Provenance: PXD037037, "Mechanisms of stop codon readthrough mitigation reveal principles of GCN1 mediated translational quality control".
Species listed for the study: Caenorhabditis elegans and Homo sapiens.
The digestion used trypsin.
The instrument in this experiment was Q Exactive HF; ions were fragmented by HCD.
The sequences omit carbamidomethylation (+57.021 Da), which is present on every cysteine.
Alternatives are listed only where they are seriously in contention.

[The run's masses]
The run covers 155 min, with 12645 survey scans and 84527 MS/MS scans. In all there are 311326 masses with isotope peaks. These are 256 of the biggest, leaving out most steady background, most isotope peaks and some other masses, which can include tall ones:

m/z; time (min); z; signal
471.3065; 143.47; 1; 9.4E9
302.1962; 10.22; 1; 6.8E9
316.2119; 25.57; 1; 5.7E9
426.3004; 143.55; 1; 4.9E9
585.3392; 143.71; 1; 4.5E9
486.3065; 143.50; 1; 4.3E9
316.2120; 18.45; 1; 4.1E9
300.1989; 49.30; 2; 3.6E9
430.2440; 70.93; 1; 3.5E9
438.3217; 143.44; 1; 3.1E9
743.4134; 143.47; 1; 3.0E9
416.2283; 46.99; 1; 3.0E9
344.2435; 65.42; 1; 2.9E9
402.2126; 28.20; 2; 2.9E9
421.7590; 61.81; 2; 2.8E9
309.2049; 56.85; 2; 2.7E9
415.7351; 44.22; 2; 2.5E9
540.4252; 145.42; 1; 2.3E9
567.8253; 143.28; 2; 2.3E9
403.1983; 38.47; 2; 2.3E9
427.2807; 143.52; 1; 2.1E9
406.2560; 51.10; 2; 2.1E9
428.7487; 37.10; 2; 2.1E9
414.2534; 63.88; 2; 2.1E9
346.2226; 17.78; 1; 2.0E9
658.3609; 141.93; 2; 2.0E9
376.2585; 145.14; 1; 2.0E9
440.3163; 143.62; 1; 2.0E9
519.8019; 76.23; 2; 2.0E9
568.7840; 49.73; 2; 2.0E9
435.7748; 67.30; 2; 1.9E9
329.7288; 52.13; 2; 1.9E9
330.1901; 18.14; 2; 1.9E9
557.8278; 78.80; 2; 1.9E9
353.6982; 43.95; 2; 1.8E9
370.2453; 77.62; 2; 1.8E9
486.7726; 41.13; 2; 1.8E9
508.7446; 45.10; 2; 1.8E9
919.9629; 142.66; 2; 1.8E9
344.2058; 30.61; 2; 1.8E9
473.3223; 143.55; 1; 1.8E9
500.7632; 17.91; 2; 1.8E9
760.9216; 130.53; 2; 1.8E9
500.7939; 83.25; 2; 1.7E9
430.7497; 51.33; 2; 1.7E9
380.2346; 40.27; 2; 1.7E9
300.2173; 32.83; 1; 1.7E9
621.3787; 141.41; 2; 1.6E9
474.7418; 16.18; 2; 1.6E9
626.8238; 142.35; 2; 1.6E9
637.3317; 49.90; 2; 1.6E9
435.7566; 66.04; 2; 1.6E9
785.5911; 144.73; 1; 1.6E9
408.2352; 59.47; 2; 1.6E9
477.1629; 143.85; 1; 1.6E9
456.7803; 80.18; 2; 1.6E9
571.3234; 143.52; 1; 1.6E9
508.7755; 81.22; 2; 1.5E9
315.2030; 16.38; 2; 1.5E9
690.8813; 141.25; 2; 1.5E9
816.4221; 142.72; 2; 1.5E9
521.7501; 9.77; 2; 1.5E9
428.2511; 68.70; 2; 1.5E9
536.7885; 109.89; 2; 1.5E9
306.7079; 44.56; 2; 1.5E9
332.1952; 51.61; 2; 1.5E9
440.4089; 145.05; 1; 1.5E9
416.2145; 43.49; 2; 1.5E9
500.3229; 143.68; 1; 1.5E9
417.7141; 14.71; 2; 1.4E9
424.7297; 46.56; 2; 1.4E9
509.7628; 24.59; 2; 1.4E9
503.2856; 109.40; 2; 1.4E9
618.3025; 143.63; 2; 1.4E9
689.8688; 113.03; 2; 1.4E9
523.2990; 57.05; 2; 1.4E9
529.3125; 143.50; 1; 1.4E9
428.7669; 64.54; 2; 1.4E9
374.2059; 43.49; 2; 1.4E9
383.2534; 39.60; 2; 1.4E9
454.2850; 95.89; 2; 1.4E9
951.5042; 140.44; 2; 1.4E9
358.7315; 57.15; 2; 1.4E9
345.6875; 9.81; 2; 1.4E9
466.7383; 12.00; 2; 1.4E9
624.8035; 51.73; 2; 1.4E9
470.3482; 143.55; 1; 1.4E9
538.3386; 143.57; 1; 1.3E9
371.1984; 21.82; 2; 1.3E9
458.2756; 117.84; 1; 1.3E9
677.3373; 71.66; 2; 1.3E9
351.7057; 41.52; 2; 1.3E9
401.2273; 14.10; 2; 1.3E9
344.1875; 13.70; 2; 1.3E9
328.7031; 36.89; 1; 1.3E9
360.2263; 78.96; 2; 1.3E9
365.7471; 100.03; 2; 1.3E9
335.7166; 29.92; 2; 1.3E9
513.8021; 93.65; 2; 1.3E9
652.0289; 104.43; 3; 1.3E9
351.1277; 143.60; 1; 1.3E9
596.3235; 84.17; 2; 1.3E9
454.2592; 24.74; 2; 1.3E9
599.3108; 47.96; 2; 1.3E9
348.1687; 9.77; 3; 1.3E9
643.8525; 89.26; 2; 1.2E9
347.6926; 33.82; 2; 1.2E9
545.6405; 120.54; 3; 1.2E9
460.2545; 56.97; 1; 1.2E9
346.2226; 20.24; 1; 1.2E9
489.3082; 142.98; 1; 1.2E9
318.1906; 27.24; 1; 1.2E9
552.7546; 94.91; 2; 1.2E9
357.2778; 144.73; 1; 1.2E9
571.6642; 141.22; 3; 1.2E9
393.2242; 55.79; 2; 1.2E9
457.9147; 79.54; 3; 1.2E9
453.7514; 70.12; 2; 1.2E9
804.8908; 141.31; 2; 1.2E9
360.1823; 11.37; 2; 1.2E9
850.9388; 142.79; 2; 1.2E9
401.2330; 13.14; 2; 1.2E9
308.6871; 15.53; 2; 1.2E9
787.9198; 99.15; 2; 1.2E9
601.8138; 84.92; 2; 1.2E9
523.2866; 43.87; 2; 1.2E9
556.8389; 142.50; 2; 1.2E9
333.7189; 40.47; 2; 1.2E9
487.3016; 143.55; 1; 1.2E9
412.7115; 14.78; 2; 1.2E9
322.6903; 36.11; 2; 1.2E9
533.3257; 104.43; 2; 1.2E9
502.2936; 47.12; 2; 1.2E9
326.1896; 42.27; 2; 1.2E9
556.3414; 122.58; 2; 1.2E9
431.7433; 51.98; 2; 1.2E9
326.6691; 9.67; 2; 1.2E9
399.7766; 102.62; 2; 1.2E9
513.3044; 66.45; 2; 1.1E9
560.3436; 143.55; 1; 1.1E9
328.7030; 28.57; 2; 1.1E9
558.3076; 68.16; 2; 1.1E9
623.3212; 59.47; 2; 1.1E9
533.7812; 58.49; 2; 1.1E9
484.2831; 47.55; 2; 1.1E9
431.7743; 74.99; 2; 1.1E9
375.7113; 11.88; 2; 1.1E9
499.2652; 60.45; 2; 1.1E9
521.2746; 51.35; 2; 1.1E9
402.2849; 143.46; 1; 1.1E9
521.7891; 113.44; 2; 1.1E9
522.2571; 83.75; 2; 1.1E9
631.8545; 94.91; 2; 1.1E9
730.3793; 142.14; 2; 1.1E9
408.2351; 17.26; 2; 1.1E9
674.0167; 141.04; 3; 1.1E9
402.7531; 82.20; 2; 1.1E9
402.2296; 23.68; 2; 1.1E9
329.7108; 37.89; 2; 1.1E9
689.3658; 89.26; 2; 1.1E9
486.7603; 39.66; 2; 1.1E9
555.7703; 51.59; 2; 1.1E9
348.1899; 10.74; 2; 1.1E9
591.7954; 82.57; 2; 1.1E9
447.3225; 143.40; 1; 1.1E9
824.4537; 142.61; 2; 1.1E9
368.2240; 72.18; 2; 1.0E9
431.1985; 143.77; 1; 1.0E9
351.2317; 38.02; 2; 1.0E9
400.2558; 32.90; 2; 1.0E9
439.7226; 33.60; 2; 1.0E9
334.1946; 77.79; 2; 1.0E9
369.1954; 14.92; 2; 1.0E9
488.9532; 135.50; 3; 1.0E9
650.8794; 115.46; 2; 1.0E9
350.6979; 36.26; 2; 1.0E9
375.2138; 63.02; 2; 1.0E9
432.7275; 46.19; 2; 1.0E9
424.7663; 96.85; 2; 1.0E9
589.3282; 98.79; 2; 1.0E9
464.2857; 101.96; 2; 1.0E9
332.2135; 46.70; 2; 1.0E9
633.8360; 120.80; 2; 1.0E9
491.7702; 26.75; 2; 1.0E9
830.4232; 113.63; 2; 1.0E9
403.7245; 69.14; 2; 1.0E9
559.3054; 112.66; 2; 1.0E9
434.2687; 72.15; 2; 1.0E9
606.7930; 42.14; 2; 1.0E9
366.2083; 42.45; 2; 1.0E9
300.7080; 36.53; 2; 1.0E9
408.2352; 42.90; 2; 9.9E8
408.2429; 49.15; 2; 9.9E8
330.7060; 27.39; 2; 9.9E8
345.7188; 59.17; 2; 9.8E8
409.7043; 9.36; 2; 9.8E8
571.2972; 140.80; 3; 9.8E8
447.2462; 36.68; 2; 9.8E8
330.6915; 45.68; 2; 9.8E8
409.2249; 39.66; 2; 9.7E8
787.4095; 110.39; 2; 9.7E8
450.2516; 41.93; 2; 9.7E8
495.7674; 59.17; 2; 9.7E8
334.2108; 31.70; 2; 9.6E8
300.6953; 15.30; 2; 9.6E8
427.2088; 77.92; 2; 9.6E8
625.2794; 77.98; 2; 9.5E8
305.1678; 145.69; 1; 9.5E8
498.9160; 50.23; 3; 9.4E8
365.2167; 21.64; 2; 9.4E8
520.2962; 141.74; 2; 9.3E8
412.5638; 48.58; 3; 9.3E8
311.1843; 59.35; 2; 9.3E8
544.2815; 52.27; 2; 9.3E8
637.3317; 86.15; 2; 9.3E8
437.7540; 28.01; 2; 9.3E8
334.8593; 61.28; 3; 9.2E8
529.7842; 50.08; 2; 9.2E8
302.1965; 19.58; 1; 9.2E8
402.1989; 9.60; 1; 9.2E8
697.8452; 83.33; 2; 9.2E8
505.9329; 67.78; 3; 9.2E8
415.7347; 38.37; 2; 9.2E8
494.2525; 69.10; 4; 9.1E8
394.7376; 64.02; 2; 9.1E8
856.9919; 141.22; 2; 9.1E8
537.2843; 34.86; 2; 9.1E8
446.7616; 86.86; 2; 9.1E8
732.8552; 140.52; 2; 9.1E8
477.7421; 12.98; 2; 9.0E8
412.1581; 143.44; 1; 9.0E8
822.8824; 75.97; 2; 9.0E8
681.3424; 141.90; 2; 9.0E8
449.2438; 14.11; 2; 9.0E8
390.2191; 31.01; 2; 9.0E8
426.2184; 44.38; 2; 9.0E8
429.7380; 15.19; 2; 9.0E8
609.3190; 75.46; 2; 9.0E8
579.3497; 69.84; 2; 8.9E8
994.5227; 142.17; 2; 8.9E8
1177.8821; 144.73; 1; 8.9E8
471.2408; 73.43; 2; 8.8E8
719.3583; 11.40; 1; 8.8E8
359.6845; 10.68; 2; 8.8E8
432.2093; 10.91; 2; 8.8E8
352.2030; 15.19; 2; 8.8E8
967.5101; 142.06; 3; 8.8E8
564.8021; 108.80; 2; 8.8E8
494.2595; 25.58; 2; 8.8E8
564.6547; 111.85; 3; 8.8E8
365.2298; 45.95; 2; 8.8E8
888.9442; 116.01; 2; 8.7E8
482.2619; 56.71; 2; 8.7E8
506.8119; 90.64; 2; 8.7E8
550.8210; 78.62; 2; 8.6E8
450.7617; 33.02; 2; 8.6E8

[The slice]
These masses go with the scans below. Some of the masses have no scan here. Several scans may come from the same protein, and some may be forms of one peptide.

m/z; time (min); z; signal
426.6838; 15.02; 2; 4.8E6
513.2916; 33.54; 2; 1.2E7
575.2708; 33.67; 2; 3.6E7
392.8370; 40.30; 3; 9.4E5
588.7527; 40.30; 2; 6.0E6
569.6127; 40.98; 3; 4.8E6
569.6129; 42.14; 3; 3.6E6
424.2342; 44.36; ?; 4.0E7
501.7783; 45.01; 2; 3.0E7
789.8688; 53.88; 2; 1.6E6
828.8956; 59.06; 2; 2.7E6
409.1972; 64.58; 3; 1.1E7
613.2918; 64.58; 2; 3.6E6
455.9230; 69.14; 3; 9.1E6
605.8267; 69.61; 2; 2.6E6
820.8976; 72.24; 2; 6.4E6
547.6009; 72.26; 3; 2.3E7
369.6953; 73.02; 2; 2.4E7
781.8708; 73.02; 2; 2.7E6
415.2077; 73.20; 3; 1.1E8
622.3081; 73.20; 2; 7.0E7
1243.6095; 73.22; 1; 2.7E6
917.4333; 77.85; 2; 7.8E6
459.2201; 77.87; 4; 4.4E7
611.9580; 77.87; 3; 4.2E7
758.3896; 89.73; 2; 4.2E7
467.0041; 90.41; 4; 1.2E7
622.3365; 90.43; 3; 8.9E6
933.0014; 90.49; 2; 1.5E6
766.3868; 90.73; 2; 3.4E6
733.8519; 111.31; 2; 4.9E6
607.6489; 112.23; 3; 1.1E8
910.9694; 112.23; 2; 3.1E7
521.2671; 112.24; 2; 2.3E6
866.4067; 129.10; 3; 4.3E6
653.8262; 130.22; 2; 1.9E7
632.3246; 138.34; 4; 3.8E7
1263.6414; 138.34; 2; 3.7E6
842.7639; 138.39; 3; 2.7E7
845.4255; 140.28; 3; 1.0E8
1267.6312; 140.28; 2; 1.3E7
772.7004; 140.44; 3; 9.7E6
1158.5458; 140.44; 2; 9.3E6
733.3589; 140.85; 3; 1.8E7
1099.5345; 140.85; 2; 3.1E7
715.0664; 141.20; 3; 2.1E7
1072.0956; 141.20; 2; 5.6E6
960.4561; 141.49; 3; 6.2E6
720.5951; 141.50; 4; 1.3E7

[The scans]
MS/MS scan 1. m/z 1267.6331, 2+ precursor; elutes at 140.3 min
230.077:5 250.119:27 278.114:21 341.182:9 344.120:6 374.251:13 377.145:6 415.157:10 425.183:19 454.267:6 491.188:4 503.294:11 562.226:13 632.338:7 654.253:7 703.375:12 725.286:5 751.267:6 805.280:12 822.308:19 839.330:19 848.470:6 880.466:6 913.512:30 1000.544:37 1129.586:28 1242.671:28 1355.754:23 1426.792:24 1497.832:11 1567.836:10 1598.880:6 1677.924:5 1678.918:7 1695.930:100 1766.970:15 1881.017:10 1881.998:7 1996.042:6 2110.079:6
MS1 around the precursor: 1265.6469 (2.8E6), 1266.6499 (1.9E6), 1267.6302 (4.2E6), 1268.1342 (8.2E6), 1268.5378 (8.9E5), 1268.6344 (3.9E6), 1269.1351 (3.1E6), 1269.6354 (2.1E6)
Candidate: NYFNDNAPTAALLESPIAEEARK 0.99
From: Reticulon-like protein (ret-1, G5EDI2)
Fragment annotation:
1695.93,y16
1000.54,y9
913.51,y8
1129.59,y10
1242.67,y11
250.12,a2
1426.79,y13
1355.75,y12
278.11,b2
425.18,b3
839.33,b7
822.31,b7-NH3
1766.97,y17
374.25,y3
703.38,y6
1497.83,y14
503.29,y4
415.16,int(NDNA)
1881.02,y18
341.18,int(APTA)
632.34,y5
654.25,b5
1678.92,y16-NH3
1598.88,y15
377.15,int(FND)
848.47,y16(2+)
454.27,int(PTAAL)
751.27,b6-NH3
1996.04,y19
2110.08,y20
344.12,int(NDN)
1677.92,y16-H2O
230.08,int(ND)
491.19,int(FNDN)

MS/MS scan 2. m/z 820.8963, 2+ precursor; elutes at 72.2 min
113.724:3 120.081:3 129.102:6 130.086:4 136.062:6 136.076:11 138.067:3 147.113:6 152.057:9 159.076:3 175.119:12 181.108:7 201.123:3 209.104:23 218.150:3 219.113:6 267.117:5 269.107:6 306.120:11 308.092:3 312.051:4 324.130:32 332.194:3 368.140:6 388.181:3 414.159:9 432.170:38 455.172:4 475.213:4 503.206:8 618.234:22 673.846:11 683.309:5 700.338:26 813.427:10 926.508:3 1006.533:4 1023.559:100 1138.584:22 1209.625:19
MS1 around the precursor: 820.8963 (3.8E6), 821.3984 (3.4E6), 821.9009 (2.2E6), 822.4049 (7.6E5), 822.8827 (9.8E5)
Candidate: YMHADPILPNANER 0.99
From: Secreted protein (CELE_T27E7.1, O45855)
Fragment annotation:
1023.56,y9
432.17,b3
324.13,int(HAD)
700.34,y6
209.10,int(HA)
1138.58,y10
618.23,b5
1209.63,y11
175.12,y1
673.85,y12(2+)
136.08,imm. Y
813.43,y7
414.16,b3-H2O
503.21,b4
181.11,int(HA-CO)
269.11,int(MH)
267.12,a2
683.31,y6-NH3
455.17,int(MHAD)
1006.53,y9-NH3
475.21,a4
926.51,y8

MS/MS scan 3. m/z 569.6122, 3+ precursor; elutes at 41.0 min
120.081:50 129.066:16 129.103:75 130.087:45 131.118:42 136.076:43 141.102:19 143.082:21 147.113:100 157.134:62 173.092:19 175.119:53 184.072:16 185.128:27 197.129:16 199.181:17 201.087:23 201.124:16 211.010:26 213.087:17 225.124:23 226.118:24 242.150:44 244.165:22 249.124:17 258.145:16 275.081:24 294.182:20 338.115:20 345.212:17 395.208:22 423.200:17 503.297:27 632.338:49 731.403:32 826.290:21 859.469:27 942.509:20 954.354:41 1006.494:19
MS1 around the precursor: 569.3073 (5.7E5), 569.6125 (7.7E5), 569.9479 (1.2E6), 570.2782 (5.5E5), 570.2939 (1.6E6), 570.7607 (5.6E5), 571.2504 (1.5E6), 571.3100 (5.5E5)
Candidate: IQEAMQM[Oxidation]QVEAERK 0.95
From: Stomatin-like protein stl-1 (stl-1, H2FLJ1)
Fragment annotation:
147.11,y1
129.10,y1-H2O
632.34,y5
130.09,y1-NH3
242.15,b2
731.40,y6
503.30,y4
859.47,y7
225.12,b2-NH3
942.51,y8-CH4SO
1006.49,y8

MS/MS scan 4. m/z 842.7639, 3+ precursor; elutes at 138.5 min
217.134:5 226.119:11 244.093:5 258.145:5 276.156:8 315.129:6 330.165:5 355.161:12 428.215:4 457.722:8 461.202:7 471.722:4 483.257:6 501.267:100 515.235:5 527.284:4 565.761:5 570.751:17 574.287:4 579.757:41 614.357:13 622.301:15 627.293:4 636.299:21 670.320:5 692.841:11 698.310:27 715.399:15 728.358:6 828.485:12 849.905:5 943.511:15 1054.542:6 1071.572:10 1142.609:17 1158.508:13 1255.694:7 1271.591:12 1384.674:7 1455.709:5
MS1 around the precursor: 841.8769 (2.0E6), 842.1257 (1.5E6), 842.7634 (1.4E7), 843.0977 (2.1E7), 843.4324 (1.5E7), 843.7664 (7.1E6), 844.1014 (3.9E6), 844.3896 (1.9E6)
Candidate: KTDSEHPFSEILAQDLTLPQEK 0.99
From: Reticulon-like protein (ret-1, G5EDI2)
Fragment annotation:
501.27,y4
579.76,b10(2+)
698.31,b6
636.30,b11(2+)
570.75,b10-H2O(2+)
1142.61,y10
943.51,y8
715.40,y6
1158.51,b10
614.36,y5
1271.59,b11
355.16,int(PQE)
828.49,y7
692.84,b12(2+)
226.12,int(PQ)
1071.57,y9
276.16,y2
1255.69,y11
1384.67,b12
461.20,int(PFSE)
728.36,b13(2+)
1054.54,y9-NH3
483.26,y4-H2O
315.13,int(AQD)
258.15,y2-H2O
1455.71,b13
330.17,int(SEI)
244.09,int(QD)
670.32,a6
849.91,b15(2+)
515.24,b9(2+)
527.28,y9-H2O(2+)
471.72,b8(2+)
627.29,b11-H2O(2+)
574.29,int(PFSEI)
428.22,int(LAQD)

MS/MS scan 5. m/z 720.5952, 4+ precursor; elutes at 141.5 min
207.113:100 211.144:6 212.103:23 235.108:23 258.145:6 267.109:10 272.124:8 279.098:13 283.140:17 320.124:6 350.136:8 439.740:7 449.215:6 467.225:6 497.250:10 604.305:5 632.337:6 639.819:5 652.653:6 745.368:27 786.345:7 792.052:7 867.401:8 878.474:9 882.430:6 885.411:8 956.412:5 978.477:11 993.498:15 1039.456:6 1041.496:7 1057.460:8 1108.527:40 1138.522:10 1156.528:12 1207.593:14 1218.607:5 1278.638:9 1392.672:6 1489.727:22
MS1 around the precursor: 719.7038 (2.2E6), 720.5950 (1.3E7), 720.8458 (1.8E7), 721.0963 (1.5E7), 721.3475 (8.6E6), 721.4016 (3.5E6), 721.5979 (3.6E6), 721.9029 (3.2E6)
Candidate: AYDGVGDFVHETVPNAVDDFVREAEK 0.90
From: Reticulon-like protein (ret-1, G5EDI2)
Fragment annotation:
207.11,a2
1108.53,y9
745.37,y13(2+)
212.10,int(PN)
235.11,b2
1489.73,y13
283.14,int(PNA)
993.50,y8
1207.59,y10
279.10,int(YD)
978.48,y17(2+)
267.11,int(HE)
497.25,y8(2+)
878.47,y7
1278.64,y11
272.12,int(DGV)
350.14,b3
439.74,y7(2+)
792.05,y21(3+)
467.23,int(VHET)
632.34,y5
1392.67,y12
652.65,y17(3+)
882.43,y24(3+)
258.15,y2-H2O
320.12,int(GDF)
604.31,y10(2+)
639.82,y11(2+)

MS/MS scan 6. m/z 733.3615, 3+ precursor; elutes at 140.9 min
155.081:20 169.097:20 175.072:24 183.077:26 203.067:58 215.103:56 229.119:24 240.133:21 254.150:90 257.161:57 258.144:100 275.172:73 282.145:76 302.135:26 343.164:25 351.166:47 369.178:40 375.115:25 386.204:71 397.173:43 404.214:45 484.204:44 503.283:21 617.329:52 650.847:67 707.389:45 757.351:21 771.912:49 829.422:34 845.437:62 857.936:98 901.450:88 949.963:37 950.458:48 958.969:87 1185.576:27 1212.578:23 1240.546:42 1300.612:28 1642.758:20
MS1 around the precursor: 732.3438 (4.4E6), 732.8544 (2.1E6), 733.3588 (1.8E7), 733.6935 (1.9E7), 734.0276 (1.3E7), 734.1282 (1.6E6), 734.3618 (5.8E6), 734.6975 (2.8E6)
Candidate: [Gln->pyro-Glu]-QAVDSGDEIGRELLDNVEQK 0.99
From: Reticulon-like protein (ret-1, G5EDI2)
Fragment annotation:
258.14,y2-NH3
857.94,y15(2+)
254.15,a3
901.45,y16(2+)
958.97,y17(2+)
282.15,b3
275.17,y2
386.20,y3-H2O
650.85,y11(2+)
845.44,y7
203.07,int(DS)
257.16,y2-H2O
215.10,int(VD)
617.33,y5
771.91,y13(2+)
950.46,y17-NH3(2+)
707.39,y12(2+)
404.21,y3
484.20,b5
397.17,b4
1240.55,b12
369.18,a4
949.96,y17-H2O(2+)
829.42,y14(2+)
302.14,int(VDS)
183.08,b2
343.16,int(LDN)
375.12,int(DSGD)
175.07,int(DS-CO)
229.12,int(LD)
503.28,y4
155.08,a2

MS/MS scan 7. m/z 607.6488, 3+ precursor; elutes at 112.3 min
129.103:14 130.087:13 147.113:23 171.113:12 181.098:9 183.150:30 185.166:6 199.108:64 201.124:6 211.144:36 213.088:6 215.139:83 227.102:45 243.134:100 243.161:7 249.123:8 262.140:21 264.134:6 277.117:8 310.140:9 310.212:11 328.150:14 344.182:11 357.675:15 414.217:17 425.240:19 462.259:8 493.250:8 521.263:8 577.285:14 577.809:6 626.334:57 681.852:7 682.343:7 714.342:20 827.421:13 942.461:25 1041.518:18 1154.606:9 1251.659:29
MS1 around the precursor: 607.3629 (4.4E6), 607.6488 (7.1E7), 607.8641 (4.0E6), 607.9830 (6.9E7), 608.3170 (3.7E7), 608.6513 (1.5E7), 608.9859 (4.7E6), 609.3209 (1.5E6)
Candidate: IETPEPLVDIHDTVDK 0.99
From: Reticulon-like protein (ret-1, G5EDI2)
Fragment annotation:
243.13,b2
215.14,a2
199.11,int(TP)
626.33,y11(2+)
227.10,int(PE)
211.14,int(PL)
183.15,int(PL-CO)
1251.66,y11
942.46,y8
147.11,y1
262.14,y2
714.34,y6
425.24,int(PLVD)
1041.52,y9
414.22,y7(2+)
357.68,y6(2+)
328.15,int(ETP)
129.10,y1-H2O
577.29,y5
827.42,y7
130.09,y1-NH3
171.11,int(TP-CO)
344.18,b3
310.21,int(PLV)
1154.61,y10
181.10,int(TP-H2O)
310.14,int(ETP-H2O)
462.26,y4
521.26,y9(2+)
681.85,y12-H2O(2+)
682.34,y12-NH3(2+)
577.81,y10(2+)
201.12,int(TV)

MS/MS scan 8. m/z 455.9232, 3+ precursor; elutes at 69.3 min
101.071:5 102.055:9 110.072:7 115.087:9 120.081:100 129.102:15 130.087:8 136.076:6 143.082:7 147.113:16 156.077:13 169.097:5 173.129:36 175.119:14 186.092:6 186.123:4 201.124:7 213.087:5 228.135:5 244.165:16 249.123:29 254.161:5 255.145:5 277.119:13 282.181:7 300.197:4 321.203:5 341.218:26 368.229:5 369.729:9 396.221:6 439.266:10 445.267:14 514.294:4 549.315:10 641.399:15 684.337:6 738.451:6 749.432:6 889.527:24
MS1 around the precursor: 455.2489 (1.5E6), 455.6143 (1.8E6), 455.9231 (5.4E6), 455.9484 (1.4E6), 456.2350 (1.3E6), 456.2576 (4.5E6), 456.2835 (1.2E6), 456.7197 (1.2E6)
Candidate: FETVPRPPTPPK 0.90
From: Reticulon-like protein (ret-1, G5EDI2)
Fragment annotation:
120.08,imm. F
173.13,int(TV-CO)
249.12,a2
341.22,y3
889.53,y8
244.17,y2
147.11,y1
129.10,y1-H2O
445.27,y8(2+)
277.12,b2
549.32,int(PRPPT)
102.06,imm. E
130.09,y1-NH3
201.12,int(TV)
254.16,int(PR)

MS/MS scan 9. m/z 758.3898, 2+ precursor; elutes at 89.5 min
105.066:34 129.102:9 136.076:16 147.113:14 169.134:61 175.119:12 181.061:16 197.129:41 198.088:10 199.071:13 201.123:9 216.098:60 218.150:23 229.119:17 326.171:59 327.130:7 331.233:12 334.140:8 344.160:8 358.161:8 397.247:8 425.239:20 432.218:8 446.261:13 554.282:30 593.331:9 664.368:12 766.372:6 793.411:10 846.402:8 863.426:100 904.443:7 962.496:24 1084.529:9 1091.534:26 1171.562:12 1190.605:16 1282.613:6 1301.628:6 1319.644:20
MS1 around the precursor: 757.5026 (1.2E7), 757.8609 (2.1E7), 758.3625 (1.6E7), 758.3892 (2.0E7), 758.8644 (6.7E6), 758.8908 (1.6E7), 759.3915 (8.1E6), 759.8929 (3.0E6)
Candidate: PVEVEVPPTTYER 0.99
From: Cytochrome oxidase c subunit VIb (cox-6b, Q9BL34)
Fragment annotation:
863.43,y7
169.13,a2
326.17,b3
197.13,b2
554.28,b5
1091.53,y9
962.50,y8
1319.64,y11
425.24,b4
229.12,int(VE)
1190.61,y10
136.08,imm. Y
175.12,y1
201.12,int(VE-CO)
846.40,y7-NH3
397.25,a4
432.22,y7(2+)
358.16,int(EVE)
1301.63,y11-H2O
766.37,y6
Likely interfering peptide: SQQSYQEAFDIAK, charge 2, m/z 757.86; its peaks: y1 147.11, b2 216.10, y2 218.15, y3 331.23, b3 344.16, y4 446.26, y5 593.33, y6 664.37, y7 793.41, y9 1084.53, y10 1171.56

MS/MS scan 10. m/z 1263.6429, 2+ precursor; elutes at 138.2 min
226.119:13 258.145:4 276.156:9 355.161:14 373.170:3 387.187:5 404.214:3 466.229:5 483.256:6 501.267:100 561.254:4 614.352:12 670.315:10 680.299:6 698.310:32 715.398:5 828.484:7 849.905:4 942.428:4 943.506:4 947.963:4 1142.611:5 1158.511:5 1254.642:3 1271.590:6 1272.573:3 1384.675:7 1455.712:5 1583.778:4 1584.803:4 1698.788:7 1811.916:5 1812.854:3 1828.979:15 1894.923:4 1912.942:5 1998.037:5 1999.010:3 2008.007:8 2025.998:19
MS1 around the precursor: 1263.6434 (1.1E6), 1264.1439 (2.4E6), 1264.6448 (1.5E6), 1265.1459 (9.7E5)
Same neutral mass as scan 4, at another charge and at about the same time. Shared peaks include that scan's b15(2+), y2, y4, y5, y6, y7, y8 and y10.
Candidate: KTDSEHPFSEILAQDLTLPQEK 0.99
From: Reticulon-like protein (ret-1, G5EDI2)
Fragment annotation:
501.27,y4
698.31,b6
2026.00,b18
1828.98,y16
355.16,int(PQE)
226.12,int(PQ)
614.35,y5
670.32,a6
276.16,y2
2008.01,b18-H2O
1384.68,b12
828.48,y7
1698.79,b15
1271.59,b11
680.30,b6-H2O
483.26,y4-H2O
1455.71,b13
1142.61,y10
715.40,y6
1158.51,b10
387.19,y3-NH3
1912.94,b17
258.15,y2-H2O
1894.92,b17-H2O
849.91,b15(2+)
1583.78,b14
561.25,b5
942.43,b8
943.51,y8
947.96,b17-H2O(2+)
404.21,y3
1254.64,precursor-H2O(2+)

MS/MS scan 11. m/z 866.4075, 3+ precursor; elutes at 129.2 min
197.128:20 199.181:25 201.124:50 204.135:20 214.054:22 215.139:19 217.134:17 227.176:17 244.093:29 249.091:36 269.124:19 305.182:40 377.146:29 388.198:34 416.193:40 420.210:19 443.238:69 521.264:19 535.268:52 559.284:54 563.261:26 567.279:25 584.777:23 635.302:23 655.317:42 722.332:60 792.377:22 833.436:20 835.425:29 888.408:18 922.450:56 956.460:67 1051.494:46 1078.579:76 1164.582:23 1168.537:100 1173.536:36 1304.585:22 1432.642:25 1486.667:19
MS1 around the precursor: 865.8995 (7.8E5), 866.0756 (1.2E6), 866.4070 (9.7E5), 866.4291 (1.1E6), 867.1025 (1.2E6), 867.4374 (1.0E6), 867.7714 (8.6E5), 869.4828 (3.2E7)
Candidate: SLNEEVDRTEMQLESLSNTDTGK picked at isotope +1 0.99
From: Not3 domain-containing protein (ntl-3, G5EFX8)
Fragment annotation:
722.33,y7
922.45,y9
201.12,b2
1051.49,y10
305.18,y3
1173.54,b10
835.43,y8
1432.64,b12
635.30,y6
1164.58,y11
1304.59,b11
204.14,y2
420.21,y4
521.26,y5

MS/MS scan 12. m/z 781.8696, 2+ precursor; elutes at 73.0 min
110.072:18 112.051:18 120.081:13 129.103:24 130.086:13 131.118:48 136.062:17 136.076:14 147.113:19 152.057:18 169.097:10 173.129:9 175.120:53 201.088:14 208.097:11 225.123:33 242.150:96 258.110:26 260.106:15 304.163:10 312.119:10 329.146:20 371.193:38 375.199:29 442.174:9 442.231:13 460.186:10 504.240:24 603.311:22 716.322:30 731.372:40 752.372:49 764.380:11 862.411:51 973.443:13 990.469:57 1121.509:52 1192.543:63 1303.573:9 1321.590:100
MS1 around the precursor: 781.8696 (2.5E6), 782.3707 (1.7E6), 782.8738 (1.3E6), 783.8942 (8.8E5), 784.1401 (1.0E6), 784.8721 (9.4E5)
Candidate: IQEAMQMQVEAER 0.99
From: Stomatin-like protein stl-1 (stl-1, H2FLJ1)
Fragment annotation:
1321.59,y11
242.15,b2
1192.54,y10
990.47,y8
175.12,y1
1121.51,y9
862.41,y7
731.37,y6
371.19,b3
225.12,b2-NH3
716.32,y12-H2O(2+)
375.20,y3
258.11,int(QE)
504.24,y4
603.31,y5
329.15,int(QEA)
260.11,int(MQ)
201.09,int(EA)
973.44,y8-NH3
442.23,b4
304.16,y2
460.19,int(QEAM)
1303.57,y11-H2O

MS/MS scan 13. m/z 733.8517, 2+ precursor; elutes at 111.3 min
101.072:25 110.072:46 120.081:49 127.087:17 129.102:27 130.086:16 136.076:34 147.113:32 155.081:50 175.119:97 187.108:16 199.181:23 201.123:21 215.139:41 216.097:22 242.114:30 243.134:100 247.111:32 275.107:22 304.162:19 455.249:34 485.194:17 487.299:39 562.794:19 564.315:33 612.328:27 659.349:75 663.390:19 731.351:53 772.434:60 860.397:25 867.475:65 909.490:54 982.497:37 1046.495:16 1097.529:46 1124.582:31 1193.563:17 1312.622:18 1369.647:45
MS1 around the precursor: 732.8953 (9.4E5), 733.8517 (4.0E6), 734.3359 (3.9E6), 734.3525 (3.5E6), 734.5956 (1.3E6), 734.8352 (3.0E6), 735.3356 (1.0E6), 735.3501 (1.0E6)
Candidate: PGSQDDGFVFIER 0.99
From: Reticulon-like protein (ret-1, G5EDI2)
Fragment annotation:
175.12,y1
867.48,y7
155.08,b2
120.08,imm. F
1097.53,y9
1369.65,y12
982.50,y8
564.32,y4
242.11,b3
101.07,imm. Q
663.39,y5
304.16,y2
1312.62,y11
127.09,a2
485.19,b5

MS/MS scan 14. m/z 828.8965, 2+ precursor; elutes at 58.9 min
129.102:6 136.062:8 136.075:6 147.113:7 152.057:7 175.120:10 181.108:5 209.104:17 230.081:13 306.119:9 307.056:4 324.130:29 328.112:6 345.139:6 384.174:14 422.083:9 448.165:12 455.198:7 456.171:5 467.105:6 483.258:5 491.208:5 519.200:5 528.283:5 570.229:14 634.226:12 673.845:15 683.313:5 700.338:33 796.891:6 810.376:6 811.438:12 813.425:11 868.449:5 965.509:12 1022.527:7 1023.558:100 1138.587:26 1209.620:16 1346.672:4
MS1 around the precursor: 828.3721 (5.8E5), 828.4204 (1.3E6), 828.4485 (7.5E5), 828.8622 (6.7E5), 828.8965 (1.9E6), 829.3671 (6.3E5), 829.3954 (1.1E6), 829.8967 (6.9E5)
Against scan 2, the neutral mass is about 16.00 Da heavier. Recurring here: that scan's y1, y6, y7, y9, y10, y11 and y12(2+). Moved by the same mass: that scan's b3 to 448.17, b4 to 519.20, b5 to 634.23.
Candidate: YM[Oxidation]HADPILPNANER 0.99
From: Secreted protein (CELE_T27E7.1, O45855)
Fragment annotation:
1023.56,y9
700.34,y6
324.13,int(HAD)
1138.59,y10
209.10,int(HA)
1209.62,y11
673.85,y12(2+)
570.23,b5-CH4SO
448.17,b3
634.23,b5
813.43,y7
175.12,y1
136.08,imm. Y
796.89,precursor-CH4SO(2+)
519.20,b4
181.11,int(HA-CO)
683.31,y6-NH3
491.21,a4
1346.67,y12

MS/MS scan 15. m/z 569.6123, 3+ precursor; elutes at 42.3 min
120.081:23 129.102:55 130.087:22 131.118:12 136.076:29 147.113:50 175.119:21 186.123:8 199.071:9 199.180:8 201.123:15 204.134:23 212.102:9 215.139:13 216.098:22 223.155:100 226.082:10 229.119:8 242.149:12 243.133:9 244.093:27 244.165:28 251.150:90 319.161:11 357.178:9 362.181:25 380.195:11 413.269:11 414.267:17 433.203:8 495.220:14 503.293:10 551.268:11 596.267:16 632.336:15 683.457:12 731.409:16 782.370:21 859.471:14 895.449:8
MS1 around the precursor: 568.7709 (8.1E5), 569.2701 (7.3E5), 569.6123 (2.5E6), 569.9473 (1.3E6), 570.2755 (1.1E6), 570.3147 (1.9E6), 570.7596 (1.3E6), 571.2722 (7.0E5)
Same precursor as scan 3. Recurring here: scan 3's b2, y1, y4, y5, y6 and y7.
Candidate: IQEAMQM[Oxidation]QVEAERK 0.50; IQEAM[Oxidation]QMQVEAERK 0.40
From: Stomatin-like protein stl-1 (stl-1, H2FLJ1)
Fragment annotation for the leading candidate:
129.10,y1-H2O
147.11,y1
130.09,y1-NH3
731.41,y6
632.34,y5
859.47,y7
242.15,b2
503.29,y4

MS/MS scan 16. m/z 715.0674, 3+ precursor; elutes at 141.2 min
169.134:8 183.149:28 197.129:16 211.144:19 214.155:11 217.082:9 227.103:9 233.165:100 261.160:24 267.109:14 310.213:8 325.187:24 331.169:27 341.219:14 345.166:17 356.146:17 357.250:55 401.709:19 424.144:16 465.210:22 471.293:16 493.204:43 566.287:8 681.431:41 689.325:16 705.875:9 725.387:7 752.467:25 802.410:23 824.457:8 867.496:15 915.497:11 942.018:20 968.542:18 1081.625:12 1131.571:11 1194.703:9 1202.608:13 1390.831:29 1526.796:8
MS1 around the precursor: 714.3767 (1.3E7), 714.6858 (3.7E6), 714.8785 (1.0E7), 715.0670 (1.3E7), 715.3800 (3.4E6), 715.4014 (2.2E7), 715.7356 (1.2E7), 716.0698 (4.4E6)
Candidate: IFPEEHPVLLTDAPLNPLK 0.99
From: Actin (arp-1, Q9NA98)
Fragment annotation:
233.17,a2
357.25,y3
493.20,int(PEEH)
681.43,y6
1390.83,y13
183.15,int(PL-CO)
752.47,y7
261.16,b2
325.19,int(PLN)
942.02,y17(2+)
211.14,int(PL)
968.54,y9
356.15,int(PEE)
197.13,int(PV)
689.33,int(PEEHPV)
471.29,y4
867.50,y8
267.11,int(EH)
341.22,y6(2+)
1081.63,y10
217.08,int(TD)
1194.70,y11
227.10,int(PE)
169.13,int(PV-CO)
310.21,int(PVL)

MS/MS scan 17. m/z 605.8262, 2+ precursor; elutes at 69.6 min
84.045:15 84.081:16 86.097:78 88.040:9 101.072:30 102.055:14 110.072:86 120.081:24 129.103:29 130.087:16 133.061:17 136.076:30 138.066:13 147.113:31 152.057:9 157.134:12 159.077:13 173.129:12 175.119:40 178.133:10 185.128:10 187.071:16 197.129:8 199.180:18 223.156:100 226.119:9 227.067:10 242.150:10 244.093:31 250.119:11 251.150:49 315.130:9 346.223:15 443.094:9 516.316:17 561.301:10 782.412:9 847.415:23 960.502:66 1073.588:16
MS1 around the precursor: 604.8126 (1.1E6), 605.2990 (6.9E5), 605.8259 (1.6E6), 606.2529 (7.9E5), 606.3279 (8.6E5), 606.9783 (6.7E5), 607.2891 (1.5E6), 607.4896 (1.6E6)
Candidate: HIISEDVLER 0.99
From: PRELI/MSF1 domain-containing protein (prel-1, Q17476)
Fragment annotation:
223.16,a2
110.07,imm. H
86.10,imm. L/I
960.50,y8
251.15,b2
175.12,y1
847.42,y7
516.32,y4
1073.59,y9
346.22,b3-H2O
84.05,imm. E-H2O
102.06,imm. E
88.04,imm. D

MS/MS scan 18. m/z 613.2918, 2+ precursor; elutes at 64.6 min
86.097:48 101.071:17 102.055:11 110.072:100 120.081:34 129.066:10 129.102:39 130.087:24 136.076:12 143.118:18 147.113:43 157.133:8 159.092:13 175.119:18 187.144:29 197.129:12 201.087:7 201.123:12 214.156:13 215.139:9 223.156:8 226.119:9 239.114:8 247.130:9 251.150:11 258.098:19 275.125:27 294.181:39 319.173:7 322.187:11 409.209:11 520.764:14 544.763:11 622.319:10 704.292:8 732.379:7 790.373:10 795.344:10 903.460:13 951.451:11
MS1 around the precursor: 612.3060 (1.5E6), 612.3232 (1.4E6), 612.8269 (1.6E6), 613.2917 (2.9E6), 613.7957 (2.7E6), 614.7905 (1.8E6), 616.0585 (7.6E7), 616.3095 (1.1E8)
Candidate: HHGDAWIDFK 0.99
From: Reticulon-like protein (ret-1, G5EDI2)
Fragment annotation:
110.07,imm. H
86.10,imm. L/I
147.11,y1
129.10,y1-H2O
294.18,y2
120.08,imm. F
275.13,b2
130.09,y1-NH3
159.09,imm. W
409.21,y3
951.45,y8
544.76,y9(2+)
247.13,a2
704.29,b6

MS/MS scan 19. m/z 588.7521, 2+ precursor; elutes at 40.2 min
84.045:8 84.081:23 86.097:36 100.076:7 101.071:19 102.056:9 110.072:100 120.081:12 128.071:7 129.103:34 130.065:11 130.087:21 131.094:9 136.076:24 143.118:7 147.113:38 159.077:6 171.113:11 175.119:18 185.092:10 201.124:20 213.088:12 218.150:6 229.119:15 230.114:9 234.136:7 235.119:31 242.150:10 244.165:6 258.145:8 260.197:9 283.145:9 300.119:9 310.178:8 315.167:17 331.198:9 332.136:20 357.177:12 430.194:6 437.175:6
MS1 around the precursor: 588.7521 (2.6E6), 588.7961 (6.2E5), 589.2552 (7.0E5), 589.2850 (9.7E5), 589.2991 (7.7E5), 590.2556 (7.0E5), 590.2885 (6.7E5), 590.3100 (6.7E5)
Candidate: HPDSPDW[Dioxidation]YK 0.85; anything else 0.15
From: Cytochrome oxidase c subunit VIb (cox-6b, Q9BL34)
Fragment annotation:
110.07,imm. H
147.11,y1
129.10,y1-H2O
235.12,b2
136.08,imm. Y
84.08,imm. K-NH3
130.09,y1-NH3
332.14,b3-H2O
300.12,int(PDS)
310.18,y2
437.18,b4

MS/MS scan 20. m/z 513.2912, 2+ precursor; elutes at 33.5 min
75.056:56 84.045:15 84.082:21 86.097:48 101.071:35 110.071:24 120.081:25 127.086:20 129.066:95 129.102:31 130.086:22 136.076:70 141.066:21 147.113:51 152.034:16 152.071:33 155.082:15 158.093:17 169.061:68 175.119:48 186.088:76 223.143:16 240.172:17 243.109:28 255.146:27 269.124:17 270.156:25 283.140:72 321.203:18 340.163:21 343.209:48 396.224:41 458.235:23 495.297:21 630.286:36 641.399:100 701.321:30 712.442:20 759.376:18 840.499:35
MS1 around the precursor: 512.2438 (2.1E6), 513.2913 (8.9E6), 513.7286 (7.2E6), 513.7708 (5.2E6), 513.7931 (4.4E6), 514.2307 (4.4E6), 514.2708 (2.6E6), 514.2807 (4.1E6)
Candidate: GQGAAPGQIVK 0.99
From: CCR4-NOT transcription complex subunit 9 (ntl-9, Q18224)
Fragment annotation:
641.40,y6
186.09,b2
283.14,int(PGQ)
169.06,b2-NH3
147.11,y1
86.10,imm. L/I
396.22,int(PGQI)
840.50,y9
101.07,imm. Q
129.10,y1-H2O
243.11,b3
130.09,y1-NH3
84.08,imm. K-NH3
495.30,int(PGQIV)
712.44,y7
321.20,y6(2+)
158.09,a2
84.05,imm. Q-NH3

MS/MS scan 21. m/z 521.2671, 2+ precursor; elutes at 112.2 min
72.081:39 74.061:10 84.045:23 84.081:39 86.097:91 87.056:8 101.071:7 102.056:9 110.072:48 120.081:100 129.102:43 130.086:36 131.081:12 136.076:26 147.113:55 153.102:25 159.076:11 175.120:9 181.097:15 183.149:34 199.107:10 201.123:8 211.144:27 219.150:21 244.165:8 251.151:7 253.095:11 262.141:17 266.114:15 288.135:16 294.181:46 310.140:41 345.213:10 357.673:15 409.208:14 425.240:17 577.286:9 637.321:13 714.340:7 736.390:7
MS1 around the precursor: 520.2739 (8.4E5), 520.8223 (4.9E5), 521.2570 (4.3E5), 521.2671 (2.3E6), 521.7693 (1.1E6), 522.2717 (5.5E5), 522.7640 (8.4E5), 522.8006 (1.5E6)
Compared with scan 7, the neutral mass is about 779.40 Da lighter. Recurring here: that scan's y1, y2, y5, y6 and y6(2+).
Candidate: VDIHDTVDK 0.98
From: Reticulon-like protein (ret-1, G5EDI2)
Fragment annotation:
86.10,imm. L/I
147.11,y1
110.07,imm. H
129.10,y1-H2O
84.08,imm. K-NH3
72.08,imm. V
130.09,y1-NH3
262.14,y2
357.67,y6(2+)
74.06,imm. T
577.29,y5
714.34,y6

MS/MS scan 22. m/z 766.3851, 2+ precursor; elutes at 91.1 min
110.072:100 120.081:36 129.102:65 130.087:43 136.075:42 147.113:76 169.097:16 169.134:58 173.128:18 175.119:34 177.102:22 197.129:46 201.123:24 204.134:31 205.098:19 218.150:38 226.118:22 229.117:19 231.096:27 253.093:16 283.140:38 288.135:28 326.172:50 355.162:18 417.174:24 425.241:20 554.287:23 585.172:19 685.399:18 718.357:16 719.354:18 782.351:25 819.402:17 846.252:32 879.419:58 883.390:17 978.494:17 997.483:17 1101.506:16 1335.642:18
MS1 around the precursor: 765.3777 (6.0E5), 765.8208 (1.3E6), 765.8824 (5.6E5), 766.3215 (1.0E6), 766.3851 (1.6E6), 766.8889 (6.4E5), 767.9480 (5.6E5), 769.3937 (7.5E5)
Candidate: PVEVEVPP[Oxidation]TTYER 0.35; PVEVEVP[Oxidation]PTTYER 0.35; anything else 0.30
From: Cytochrome oxidase c subunit VIb (cox-6b, Q9BL34), if the peptide is right
Fragment annotation for the leading candidate:
879.42,y7
169.13,a2
326.17,b3
197.13,b2
136.08,imm. Y
175.12,y1
554.29,b5
425.24,b4
1335.64,y11
978.49,y8

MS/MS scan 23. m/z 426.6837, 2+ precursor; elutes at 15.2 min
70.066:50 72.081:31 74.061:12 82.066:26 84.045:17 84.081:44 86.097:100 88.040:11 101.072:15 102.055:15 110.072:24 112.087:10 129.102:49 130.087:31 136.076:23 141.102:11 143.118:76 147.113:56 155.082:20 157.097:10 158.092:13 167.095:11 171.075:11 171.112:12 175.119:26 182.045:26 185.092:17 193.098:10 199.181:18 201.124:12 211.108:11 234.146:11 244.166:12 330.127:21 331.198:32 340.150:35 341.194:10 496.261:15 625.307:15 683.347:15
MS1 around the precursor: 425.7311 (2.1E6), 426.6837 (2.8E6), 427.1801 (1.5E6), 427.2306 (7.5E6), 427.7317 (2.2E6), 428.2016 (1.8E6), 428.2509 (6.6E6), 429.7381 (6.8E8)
Candidate: DMQM[Oxidation]PSK 0.35; DM[Oxidation]QMPSK 0.05; anything else 0.60
From: Stomatin-like protein stl-1 (stl-1, H2FLJ1), if the peptide is right
Fragment annotation for the leading candidate:
147.11,y1
70.07,imm. P
129.10,y1-H2O
84.08,imm. K-NH3
331.20,y3
130.09,y1-NH3
84.05,imm. Q-NH3
101.07,imm. Q
234.15,y2
88.04,a1

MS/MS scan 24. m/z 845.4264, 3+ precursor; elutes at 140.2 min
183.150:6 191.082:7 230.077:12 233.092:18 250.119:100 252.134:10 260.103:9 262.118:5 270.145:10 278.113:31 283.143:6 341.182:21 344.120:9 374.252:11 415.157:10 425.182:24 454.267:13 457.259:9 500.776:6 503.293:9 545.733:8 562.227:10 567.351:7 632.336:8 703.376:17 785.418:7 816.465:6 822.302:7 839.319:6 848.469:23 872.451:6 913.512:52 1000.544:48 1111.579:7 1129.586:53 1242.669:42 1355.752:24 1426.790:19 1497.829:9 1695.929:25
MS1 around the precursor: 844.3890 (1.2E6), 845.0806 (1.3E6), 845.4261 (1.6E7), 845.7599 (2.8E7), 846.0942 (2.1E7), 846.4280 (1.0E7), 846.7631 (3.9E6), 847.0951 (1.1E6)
Same neutral mass as scan 1, in a different charge state and at about the same time. Shared peaks include that scan's y9, y10, y11, y12, y13, y14, y16 and y16(2+).
Candidate: NYFNDNAPTAALLESPIAEEARK 0.99
From: Reticulon-like protein (ret-1, G5EDI2)
Fragment annotation:
250.12,a2
1129.59,y10
913.51,y8
1000.54,y9
1242.67,y11
278.11,b2
1695.93,y16
1355.75,y12
425.18,b3
848.47,y16(2+)
341.18,int(APTA)
1426.79,y13
703.38,y6
454.27,int(PTAAL)
230.08,int(ND)
374.25,y3
252.13,int(APT-H2O)
270.15,int(APT)
415.16,int(NDNA)
503.29,y4
260.10,b2-H2O
457.26,y8(2+)
344.12,int(NDN)
1497.83,y14
632.34,y5
1111.58,y10-H2O
822.30,b7-NH3
567.35,int(PTAALL)
816.47,y7
500.78,y9(2+)
262.12,int(FN)

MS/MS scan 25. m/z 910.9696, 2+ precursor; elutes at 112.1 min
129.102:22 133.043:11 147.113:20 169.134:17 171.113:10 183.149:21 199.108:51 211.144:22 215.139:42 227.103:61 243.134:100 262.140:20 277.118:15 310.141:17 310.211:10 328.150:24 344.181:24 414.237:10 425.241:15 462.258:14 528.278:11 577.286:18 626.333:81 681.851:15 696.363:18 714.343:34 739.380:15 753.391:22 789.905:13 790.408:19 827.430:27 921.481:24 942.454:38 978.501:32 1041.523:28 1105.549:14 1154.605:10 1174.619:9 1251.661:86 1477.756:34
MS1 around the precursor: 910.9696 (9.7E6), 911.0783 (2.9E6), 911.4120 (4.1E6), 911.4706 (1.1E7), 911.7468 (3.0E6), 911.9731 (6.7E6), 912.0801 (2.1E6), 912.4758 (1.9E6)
Same neutral mass as scan 7, at another charge and at about the same time. Recurring here: that scan's y5, y6, y7, y8, y9, y10, y11 and y11(2+).
Candidate: IETPEPLVDIHDTVDK 0.99
From: Reticulon-like protein (ret-1, G5EDI2)
Fragment annotation:
243.13,b2
1251.66,y11
626.33,y11(2+)
227.10,int(PE)
199.11,int(TP)
215.14,a2
942.45,y8
1477.76,y13
714.34,y6
1041.52,y9
827.43,y7
328.15,int(ETP)
344.18,b3
211.14,int(PL)
129.10,y1-H2O
183.15,int(PL-CO)
262.14,y2
147.11,y1
790.41,y14(2+) M+1
577.29,y5
310.14,int(ETP-H2O)
425.24,int(PLVD)
681.85,y12-H2O(2+)
739.38,y13(2+)
462.26,y4
789.91,y14(2+)
171.11,int(TP-CO)
310.21,int(PLV)
1154.61,y10

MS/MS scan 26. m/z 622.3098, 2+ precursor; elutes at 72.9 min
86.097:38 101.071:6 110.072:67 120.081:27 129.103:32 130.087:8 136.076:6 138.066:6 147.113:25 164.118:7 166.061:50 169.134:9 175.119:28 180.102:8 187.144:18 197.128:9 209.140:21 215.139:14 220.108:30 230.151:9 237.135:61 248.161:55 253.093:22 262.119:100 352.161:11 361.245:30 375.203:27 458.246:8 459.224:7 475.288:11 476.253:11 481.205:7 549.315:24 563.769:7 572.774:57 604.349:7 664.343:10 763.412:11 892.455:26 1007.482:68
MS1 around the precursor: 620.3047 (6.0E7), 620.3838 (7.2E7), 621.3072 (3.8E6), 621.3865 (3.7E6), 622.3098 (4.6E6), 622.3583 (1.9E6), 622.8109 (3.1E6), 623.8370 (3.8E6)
Candidate: VHDEVDNFLR 0.99
From: Reticulon-like protein (ret-1, G5EDI2)
Fragment annotation:
262.12,int(NF)
1007.48,y8
110.07,imm. H
237.14,b2
572.77,y9(2+)
86.10,imm. L/I
175.12,y1
375.20,int(NFL)
120.08,imm. F
892.46,y7
549.32,y4
253.09,int(HD)
209.14,a2
352.16,b3
763.41,y6
664.34,y5
481.21,b4
563.77,y9-H2O(2+)

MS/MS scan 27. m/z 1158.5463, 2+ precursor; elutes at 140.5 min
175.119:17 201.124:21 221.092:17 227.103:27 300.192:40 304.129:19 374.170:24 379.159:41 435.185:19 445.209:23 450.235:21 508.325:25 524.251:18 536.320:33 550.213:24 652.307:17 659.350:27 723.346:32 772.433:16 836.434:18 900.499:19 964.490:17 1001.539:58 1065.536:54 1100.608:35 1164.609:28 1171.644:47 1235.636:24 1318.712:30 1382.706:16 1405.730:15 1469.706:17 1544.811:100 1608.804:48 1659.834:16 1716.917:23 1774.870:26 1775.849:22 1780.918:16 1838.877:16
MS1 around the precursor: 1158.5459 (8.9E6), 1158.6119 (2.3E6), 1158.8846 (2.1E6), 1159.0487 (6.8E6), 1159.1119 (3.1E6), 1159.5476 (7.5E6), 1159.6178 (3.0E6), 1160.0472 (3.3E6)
Candidate: ASYGVDDPEFAVTQLAQTTM[Oxidation]R 0.99
From: Stomatin-like protein stl-1 (stl-1, H2FLJ1)
Fragment annotation:
1544.81,y14-CH4SO
1001.54,y9-CH4SO
1065.54,y9
1608.80,y14
1171.64,y11-CH4SO
379.16,b4
1100.61,y10-CH4SO
723.35,y6
1318.71,y12-CH4SO
1164.61,y10
659.35,y6-CH4SO
1774.87,y16-CH4SO
1235.64,y11
374.17,int(PEF)
445.21,int(PEFA)
304.13,b3-H2O
435.19,int(YGVD)
836.43,y7
524.25,y4
652.31,y5
964.49,y8
175.12,y1
1659.83,y15-CH4SO
772.43,y7-CH4SO
1382.71,y12
1838.88,y16

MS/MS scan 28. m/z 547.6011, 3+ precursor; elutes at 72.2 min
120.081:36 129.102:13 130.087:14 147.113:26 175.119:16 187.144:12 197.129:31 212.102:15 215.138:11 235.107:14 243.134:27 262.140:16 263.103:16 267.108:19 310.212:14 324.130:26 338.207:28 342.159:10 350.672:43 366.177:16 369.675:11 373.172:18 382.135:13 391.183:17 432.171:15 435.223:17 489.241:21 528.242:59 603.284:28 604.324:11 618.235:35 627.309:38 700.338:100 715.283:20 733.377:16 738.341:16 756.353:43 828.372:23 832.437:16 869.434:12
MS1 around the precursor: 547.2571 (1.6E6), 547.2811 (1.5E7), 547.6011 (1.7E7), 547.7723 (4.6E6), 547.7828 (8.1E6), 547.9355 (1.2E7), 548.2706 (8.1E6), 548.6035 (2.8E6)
Same neutral mass as scan 2, at another charge and at about the same time. Shared peaks include scan 2's b3, b5, y1 and y6.
Candidate: YMHADPILPNANER 0.99
From: Secreted protein (CELE_T27E7.1, O45855)
Fragment annotation:
700.34,y6
350.67,y6(2+)
618.24,b5
603.28,y5
324.13,int(HAD)
828.37,b7
489.24,y4
715.28,b6
175.12,y1
432.17,b3
342.16,y6-NH3(2+)

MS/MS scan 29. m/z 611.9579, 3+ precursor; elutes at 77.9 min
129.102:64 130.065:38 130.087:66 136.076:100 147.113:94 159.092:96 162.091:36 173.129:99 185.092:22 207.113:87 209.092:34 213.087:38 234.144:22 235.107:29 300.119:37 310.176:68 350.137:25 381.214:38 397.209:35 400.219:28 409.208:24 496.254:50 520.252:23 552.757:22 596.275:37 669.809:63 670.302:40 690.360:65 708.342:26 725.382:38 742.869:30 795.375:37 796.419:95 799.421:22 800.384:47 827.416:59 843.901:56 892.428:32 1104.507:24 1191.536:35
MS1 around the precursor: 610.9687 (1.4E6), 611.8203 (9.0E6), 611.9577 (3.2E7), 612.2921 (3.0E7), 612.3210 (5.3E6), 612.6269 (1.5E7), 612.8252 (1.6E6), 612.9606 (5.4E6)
Candidate: FSDALRHPDSPDWYK 0.99
From: Cytochrome oxidase c subunit VIb (cox-6b, Q9BL34)
Fragment annotation:
136.08,imm. Y
159.09,imm. W
147.11,y1
207.11,a2
310.18,y2
130.09,y1-NH3
690.36,b6
129.10,y1-H2O
669.81,b12(2+)
827.42,b7
843.90,y14(2+)
496.25,y3
800.38,y13(2+)
213.09,int(PD)
795.38,y6
300.12,int(PDS)
742.87,y12(2+)
235.11,b2
708.34,y5
350.14,b3
520.25,b9(2+)
185.09,int(SP)
799.42,a7

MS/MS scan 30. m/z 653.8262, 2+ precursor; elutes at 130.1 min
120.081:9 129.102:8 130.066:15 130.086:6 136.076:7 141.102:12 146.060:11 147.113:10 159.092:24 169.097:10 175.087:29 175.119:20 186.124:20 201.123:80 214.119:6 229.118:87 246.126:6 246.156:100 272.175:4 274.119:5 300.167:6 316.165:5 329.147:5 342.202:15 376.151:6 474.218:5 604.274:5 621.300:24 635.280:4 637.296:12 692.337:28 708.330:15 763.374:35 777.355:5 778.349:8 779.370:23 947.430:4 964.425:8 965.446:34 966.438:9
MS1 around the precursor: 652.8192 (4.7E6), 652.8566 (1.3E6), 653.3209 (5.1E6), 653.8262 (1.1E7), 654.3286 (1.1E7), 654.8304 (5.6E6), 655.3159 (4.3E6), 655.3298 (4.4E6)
Candidate: DLLW[Oxidation]AAPYDAR 0.75; anything else 0.25
From: Cytochrome oxidase c subunit VIb (cox-6b, Q9BL34), if the peptide is right
Fragment annotation:
246.16,y2
229.12,b2
201.12,a2
763.37,y7
965.45,y8
692.34,y6
621.30,y5
159.09,imm. W
175.12,y1
342.20,b3
141.10,int(AP-CO)
169.10,int(AP)
136.08,imm. Y
246.13,int(W[Oxidation]A-CO)
376.15,int(PYD)
316.17,int(LW[Oxidation])
274.12,int(W[Oxidation]A)
474.22,y8-H2O(2+)
604.27,y5-NH3
947.43,y8-H2O

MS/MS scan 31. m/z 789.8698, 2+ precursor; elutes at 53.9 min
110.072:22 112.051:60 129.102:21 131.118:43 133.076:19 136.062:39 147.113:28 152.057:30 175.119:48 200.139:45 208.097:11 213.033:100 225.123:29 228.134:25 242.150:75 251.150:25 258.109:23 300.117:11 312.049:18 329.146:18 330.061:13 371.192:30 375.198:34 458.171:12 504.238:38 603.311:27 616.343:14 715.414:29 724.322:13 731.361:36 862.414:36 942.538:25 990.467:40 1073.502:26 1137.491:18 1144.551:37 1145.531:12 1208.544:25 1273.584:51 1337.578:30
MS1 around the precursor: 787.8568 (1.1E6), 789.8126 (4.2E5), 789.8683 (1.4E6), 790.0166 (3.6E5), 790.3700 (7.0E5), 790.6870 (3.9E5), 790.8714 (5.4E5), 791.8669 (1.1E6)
Compared with scan 12, the neutral mass is about 16.00 Da heavier. The peaks in common include that scan's b3, y1, y3, y4, y5, y6, y7 and y8. Shifted by that mass: scan 12's y9 to 1137.49, y10 to 1208.54, y11 to 1337.58.
Candidate: IQEAM[Oxidation]QMQVEAER 0.99
From: Stomatin-like protein stl-1 (stl-1, H2FLJ1)
Fragment annotation:
242.15,b2
1273.58,y11-CH4SO
175.12,y1
990.47,y8
504.24,y4
731.36,y6
862.41,y7
375.20,y3
371.19,b3
1337.58,y11
225.12,b2-NH3
603.31,y5
1073.50,y9-CH4SO
1208.54,y10
329.15,int(QEA)
1137.49,y9
724.32,y12-H2O(2+)

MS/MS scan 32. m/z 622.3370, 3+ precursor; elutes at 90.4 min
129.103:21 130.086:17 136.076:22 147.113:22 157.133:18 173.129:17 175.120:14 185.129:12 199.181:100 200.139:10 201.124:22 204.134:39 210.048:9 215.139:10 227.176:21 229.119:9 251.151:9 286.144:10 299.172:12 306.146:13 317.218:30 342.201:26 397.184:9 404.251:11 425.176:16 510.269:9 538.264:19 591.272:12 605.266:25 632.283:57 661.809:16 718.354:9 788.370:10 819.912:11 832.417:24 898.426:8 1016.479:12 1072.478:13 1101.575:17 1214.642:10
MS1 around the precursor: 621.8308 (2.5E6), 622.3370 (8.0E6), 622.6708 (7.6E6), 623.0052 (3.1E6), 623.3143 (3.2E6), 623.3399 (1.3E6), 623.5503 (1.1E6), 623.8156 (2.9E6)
Candidate: LIDTAHLYQNEHIIGK 0.99
From: NADP-dependent oxidoreductase domain-containing protein (exc-15, Q22352)
Fragment annotation:
199.18,a2
204.13,y2
317.22,y3
342.20,b3
201.12,int(ID-CO)
136.08,imm. Y
147.11,y1
129.10,y1-H2O
227.18,b2
130.09,y1-NH3
1101.58,y9
425.18,int(DTAH)
819.91,y14(2+)
1214.64,y10
718.35,b12(2+)
229.12,int(ID)
251.15,int(HL)

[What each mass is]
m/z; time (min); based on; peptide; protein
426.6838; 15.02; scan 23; DMQM[Oxidation]PSK (only a guess); stl-1, if the peptide is right
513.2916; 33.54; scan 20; GQGAAPGQIVK; ntl-9
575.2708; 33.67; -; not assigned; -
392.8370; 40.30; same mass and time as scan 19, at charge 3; HPDSPDW[Dioxidation]YK; cox-6b
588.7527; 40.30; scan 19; HPDSPDW[Dioxidation]YK; cox-6b
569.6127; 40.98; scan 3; IQEAMQM[Oxidation]QVEAERK; stl-1
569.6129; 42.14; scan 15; IQEAMQM[Oxidation]QVEAERK (site uncertain); stl-1
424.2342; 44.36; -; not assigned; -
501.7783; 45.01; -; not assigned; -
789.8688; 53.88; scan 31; IQEAM[Oxidation]QMQVEAER; stl-1
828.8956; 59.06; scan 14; YM[Oxidation]HADPILPNANER; Secreted protein (O45855)
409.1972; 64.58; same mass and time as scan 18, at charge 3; HHGDAWIDFK; ret-1
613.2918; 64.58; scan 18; HHGDAWIDFK; ret-1
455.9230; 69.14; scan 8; FETVPRPPTPPK; ret-1
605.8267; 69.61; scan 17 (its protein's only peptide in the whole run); HIISEDVLER; prel-1 (rests on one peptide)
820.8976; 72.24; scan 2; YMHADPILPNANER; Secreted protein (O45855)
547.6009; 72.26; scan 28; YMHADPILPNANER; Secreted protein (O45855)
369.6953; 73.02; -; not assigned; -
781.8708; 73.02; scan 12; IQEAMQMQVEAER; stl-1
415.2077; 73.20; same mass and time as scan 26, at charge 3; VHDEVDNFLR; ret-1
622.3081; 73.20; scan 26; VHDEVDNFLR; ret-1
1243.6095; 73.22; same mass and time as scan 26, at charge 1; VHDEVDNFLR; ret-1
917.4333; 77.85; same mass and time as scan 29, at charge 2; FSDALRHPDSPDWYK; cox-6b
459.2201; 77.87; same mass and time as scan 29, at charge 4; FSDALRHPDSPDWYK; cox-6b
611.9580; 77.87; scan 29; FSDALRHPDSPDWYK; cox-6b
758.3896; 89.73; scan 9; PVEVEVPPTTYER; cox-6b
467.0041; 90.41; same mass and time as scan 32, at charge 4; LIDTAHLYQNEHIIGK; exc-15
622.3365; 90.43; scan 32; LIDTAHLYQNEHIIGK; exc-15
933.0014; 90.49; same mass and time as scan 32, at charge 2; LIDTAHLYQNEHIIGK; exc-15
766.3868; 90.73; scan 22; PVEVEVPP[Oxidation]TTYER (only a guess); cox-6b, if the peptide is right
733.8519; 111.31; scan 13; PGSQDDGFVFIER; ret-1
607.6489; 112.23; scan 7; IETPEPLVDIHDTVDK; ret-1
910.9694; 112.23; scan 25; IETPEPLVDIHDTVDK; ret-1
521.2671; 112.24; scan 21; VDIHDTVDK; ret-1
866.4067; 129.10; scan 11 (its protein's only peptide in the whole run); SLNEEVDRTEMQLESLSNTDTGK picked at isotope +1; ntl-3 (rests on one peptide)
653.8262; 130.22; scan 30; DLLW[Oxidation]AAPYDAR (uncertain); cox-6b, if the peptide is right
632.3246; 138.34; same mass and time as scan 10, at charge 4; KTDSEHPFSEILAQDLTLPQEK; ret-1
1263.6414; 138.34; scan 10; KTDSEHPFSEILAQDLTLPQEK; ret-1
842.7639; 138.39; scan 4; KTDSEHPFSEILAQDLTLPQEK; ret-1
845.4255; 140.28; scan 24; NYFNDNAPTAALLESPIAEEARK; ret-1
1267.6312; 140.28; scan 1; NYFNDNAPTAALLESPIAEEARK; ret-1
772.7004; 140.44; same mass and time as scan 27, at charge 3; ASYGVDDPEFAVTQLAQTTM[Oxidation]R; stl-1
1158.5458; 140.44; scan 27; ASYGVDDPEFAVTQLAQTTM[Oxidation]R; stl-1
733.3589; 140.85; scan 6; [Gln->pyro-Glu]-QAVDSGDEIGRELLDNVEQK; ret-1
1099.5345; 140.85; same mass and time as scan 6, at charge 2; [Gln->pyro-Glu]-QAVDSGDEIGRELLDNVEQK; ret-1
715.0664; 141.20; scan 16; IFPEEHPVLLTDAPLNPLK; arp-1
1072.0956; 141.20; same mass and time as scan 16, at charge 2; IFPEEHPVLLTDAPLNPLK; arp-1
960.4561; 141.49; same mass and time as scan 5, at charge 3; AYDGVGDFVHETVPNAVDDFVREAEK; ret-1
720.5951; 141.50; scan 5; AYDGVGDFVHETVPNAVDDFVREAEK; ret-1

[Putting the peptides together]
- Scans 1, 4, 5, 6, 7, 8, 10, 13, 18, 21, 24, 25 and 26: 10 peptides of Reticulon-like protein (ret-1, G5EDI2). These scans cover residues 2780-2792, 2817-2839, 2854-2873, 2888-2913, 2924-2949, 3045-3056, 3089-3098 and 3169-3190 of its 3303 residues.
- Scans 3, 12, 15, 27 and 31: 3 peptides of Stomatin-like protein stl-1 (stl-1, H2FLJ1). These scans cover residues 115-135 and 186-199 of its 324 residues. Scan 23 may belong here too.
- Scans 9, 19 and 29: 3 peptides of Cytochrome oxidase c subunit VIb (cox-6b, Q9BL34). These scans cover residues 2-14 and 22-36 of its 121 residues. Scans 22 and 30 may belong here too.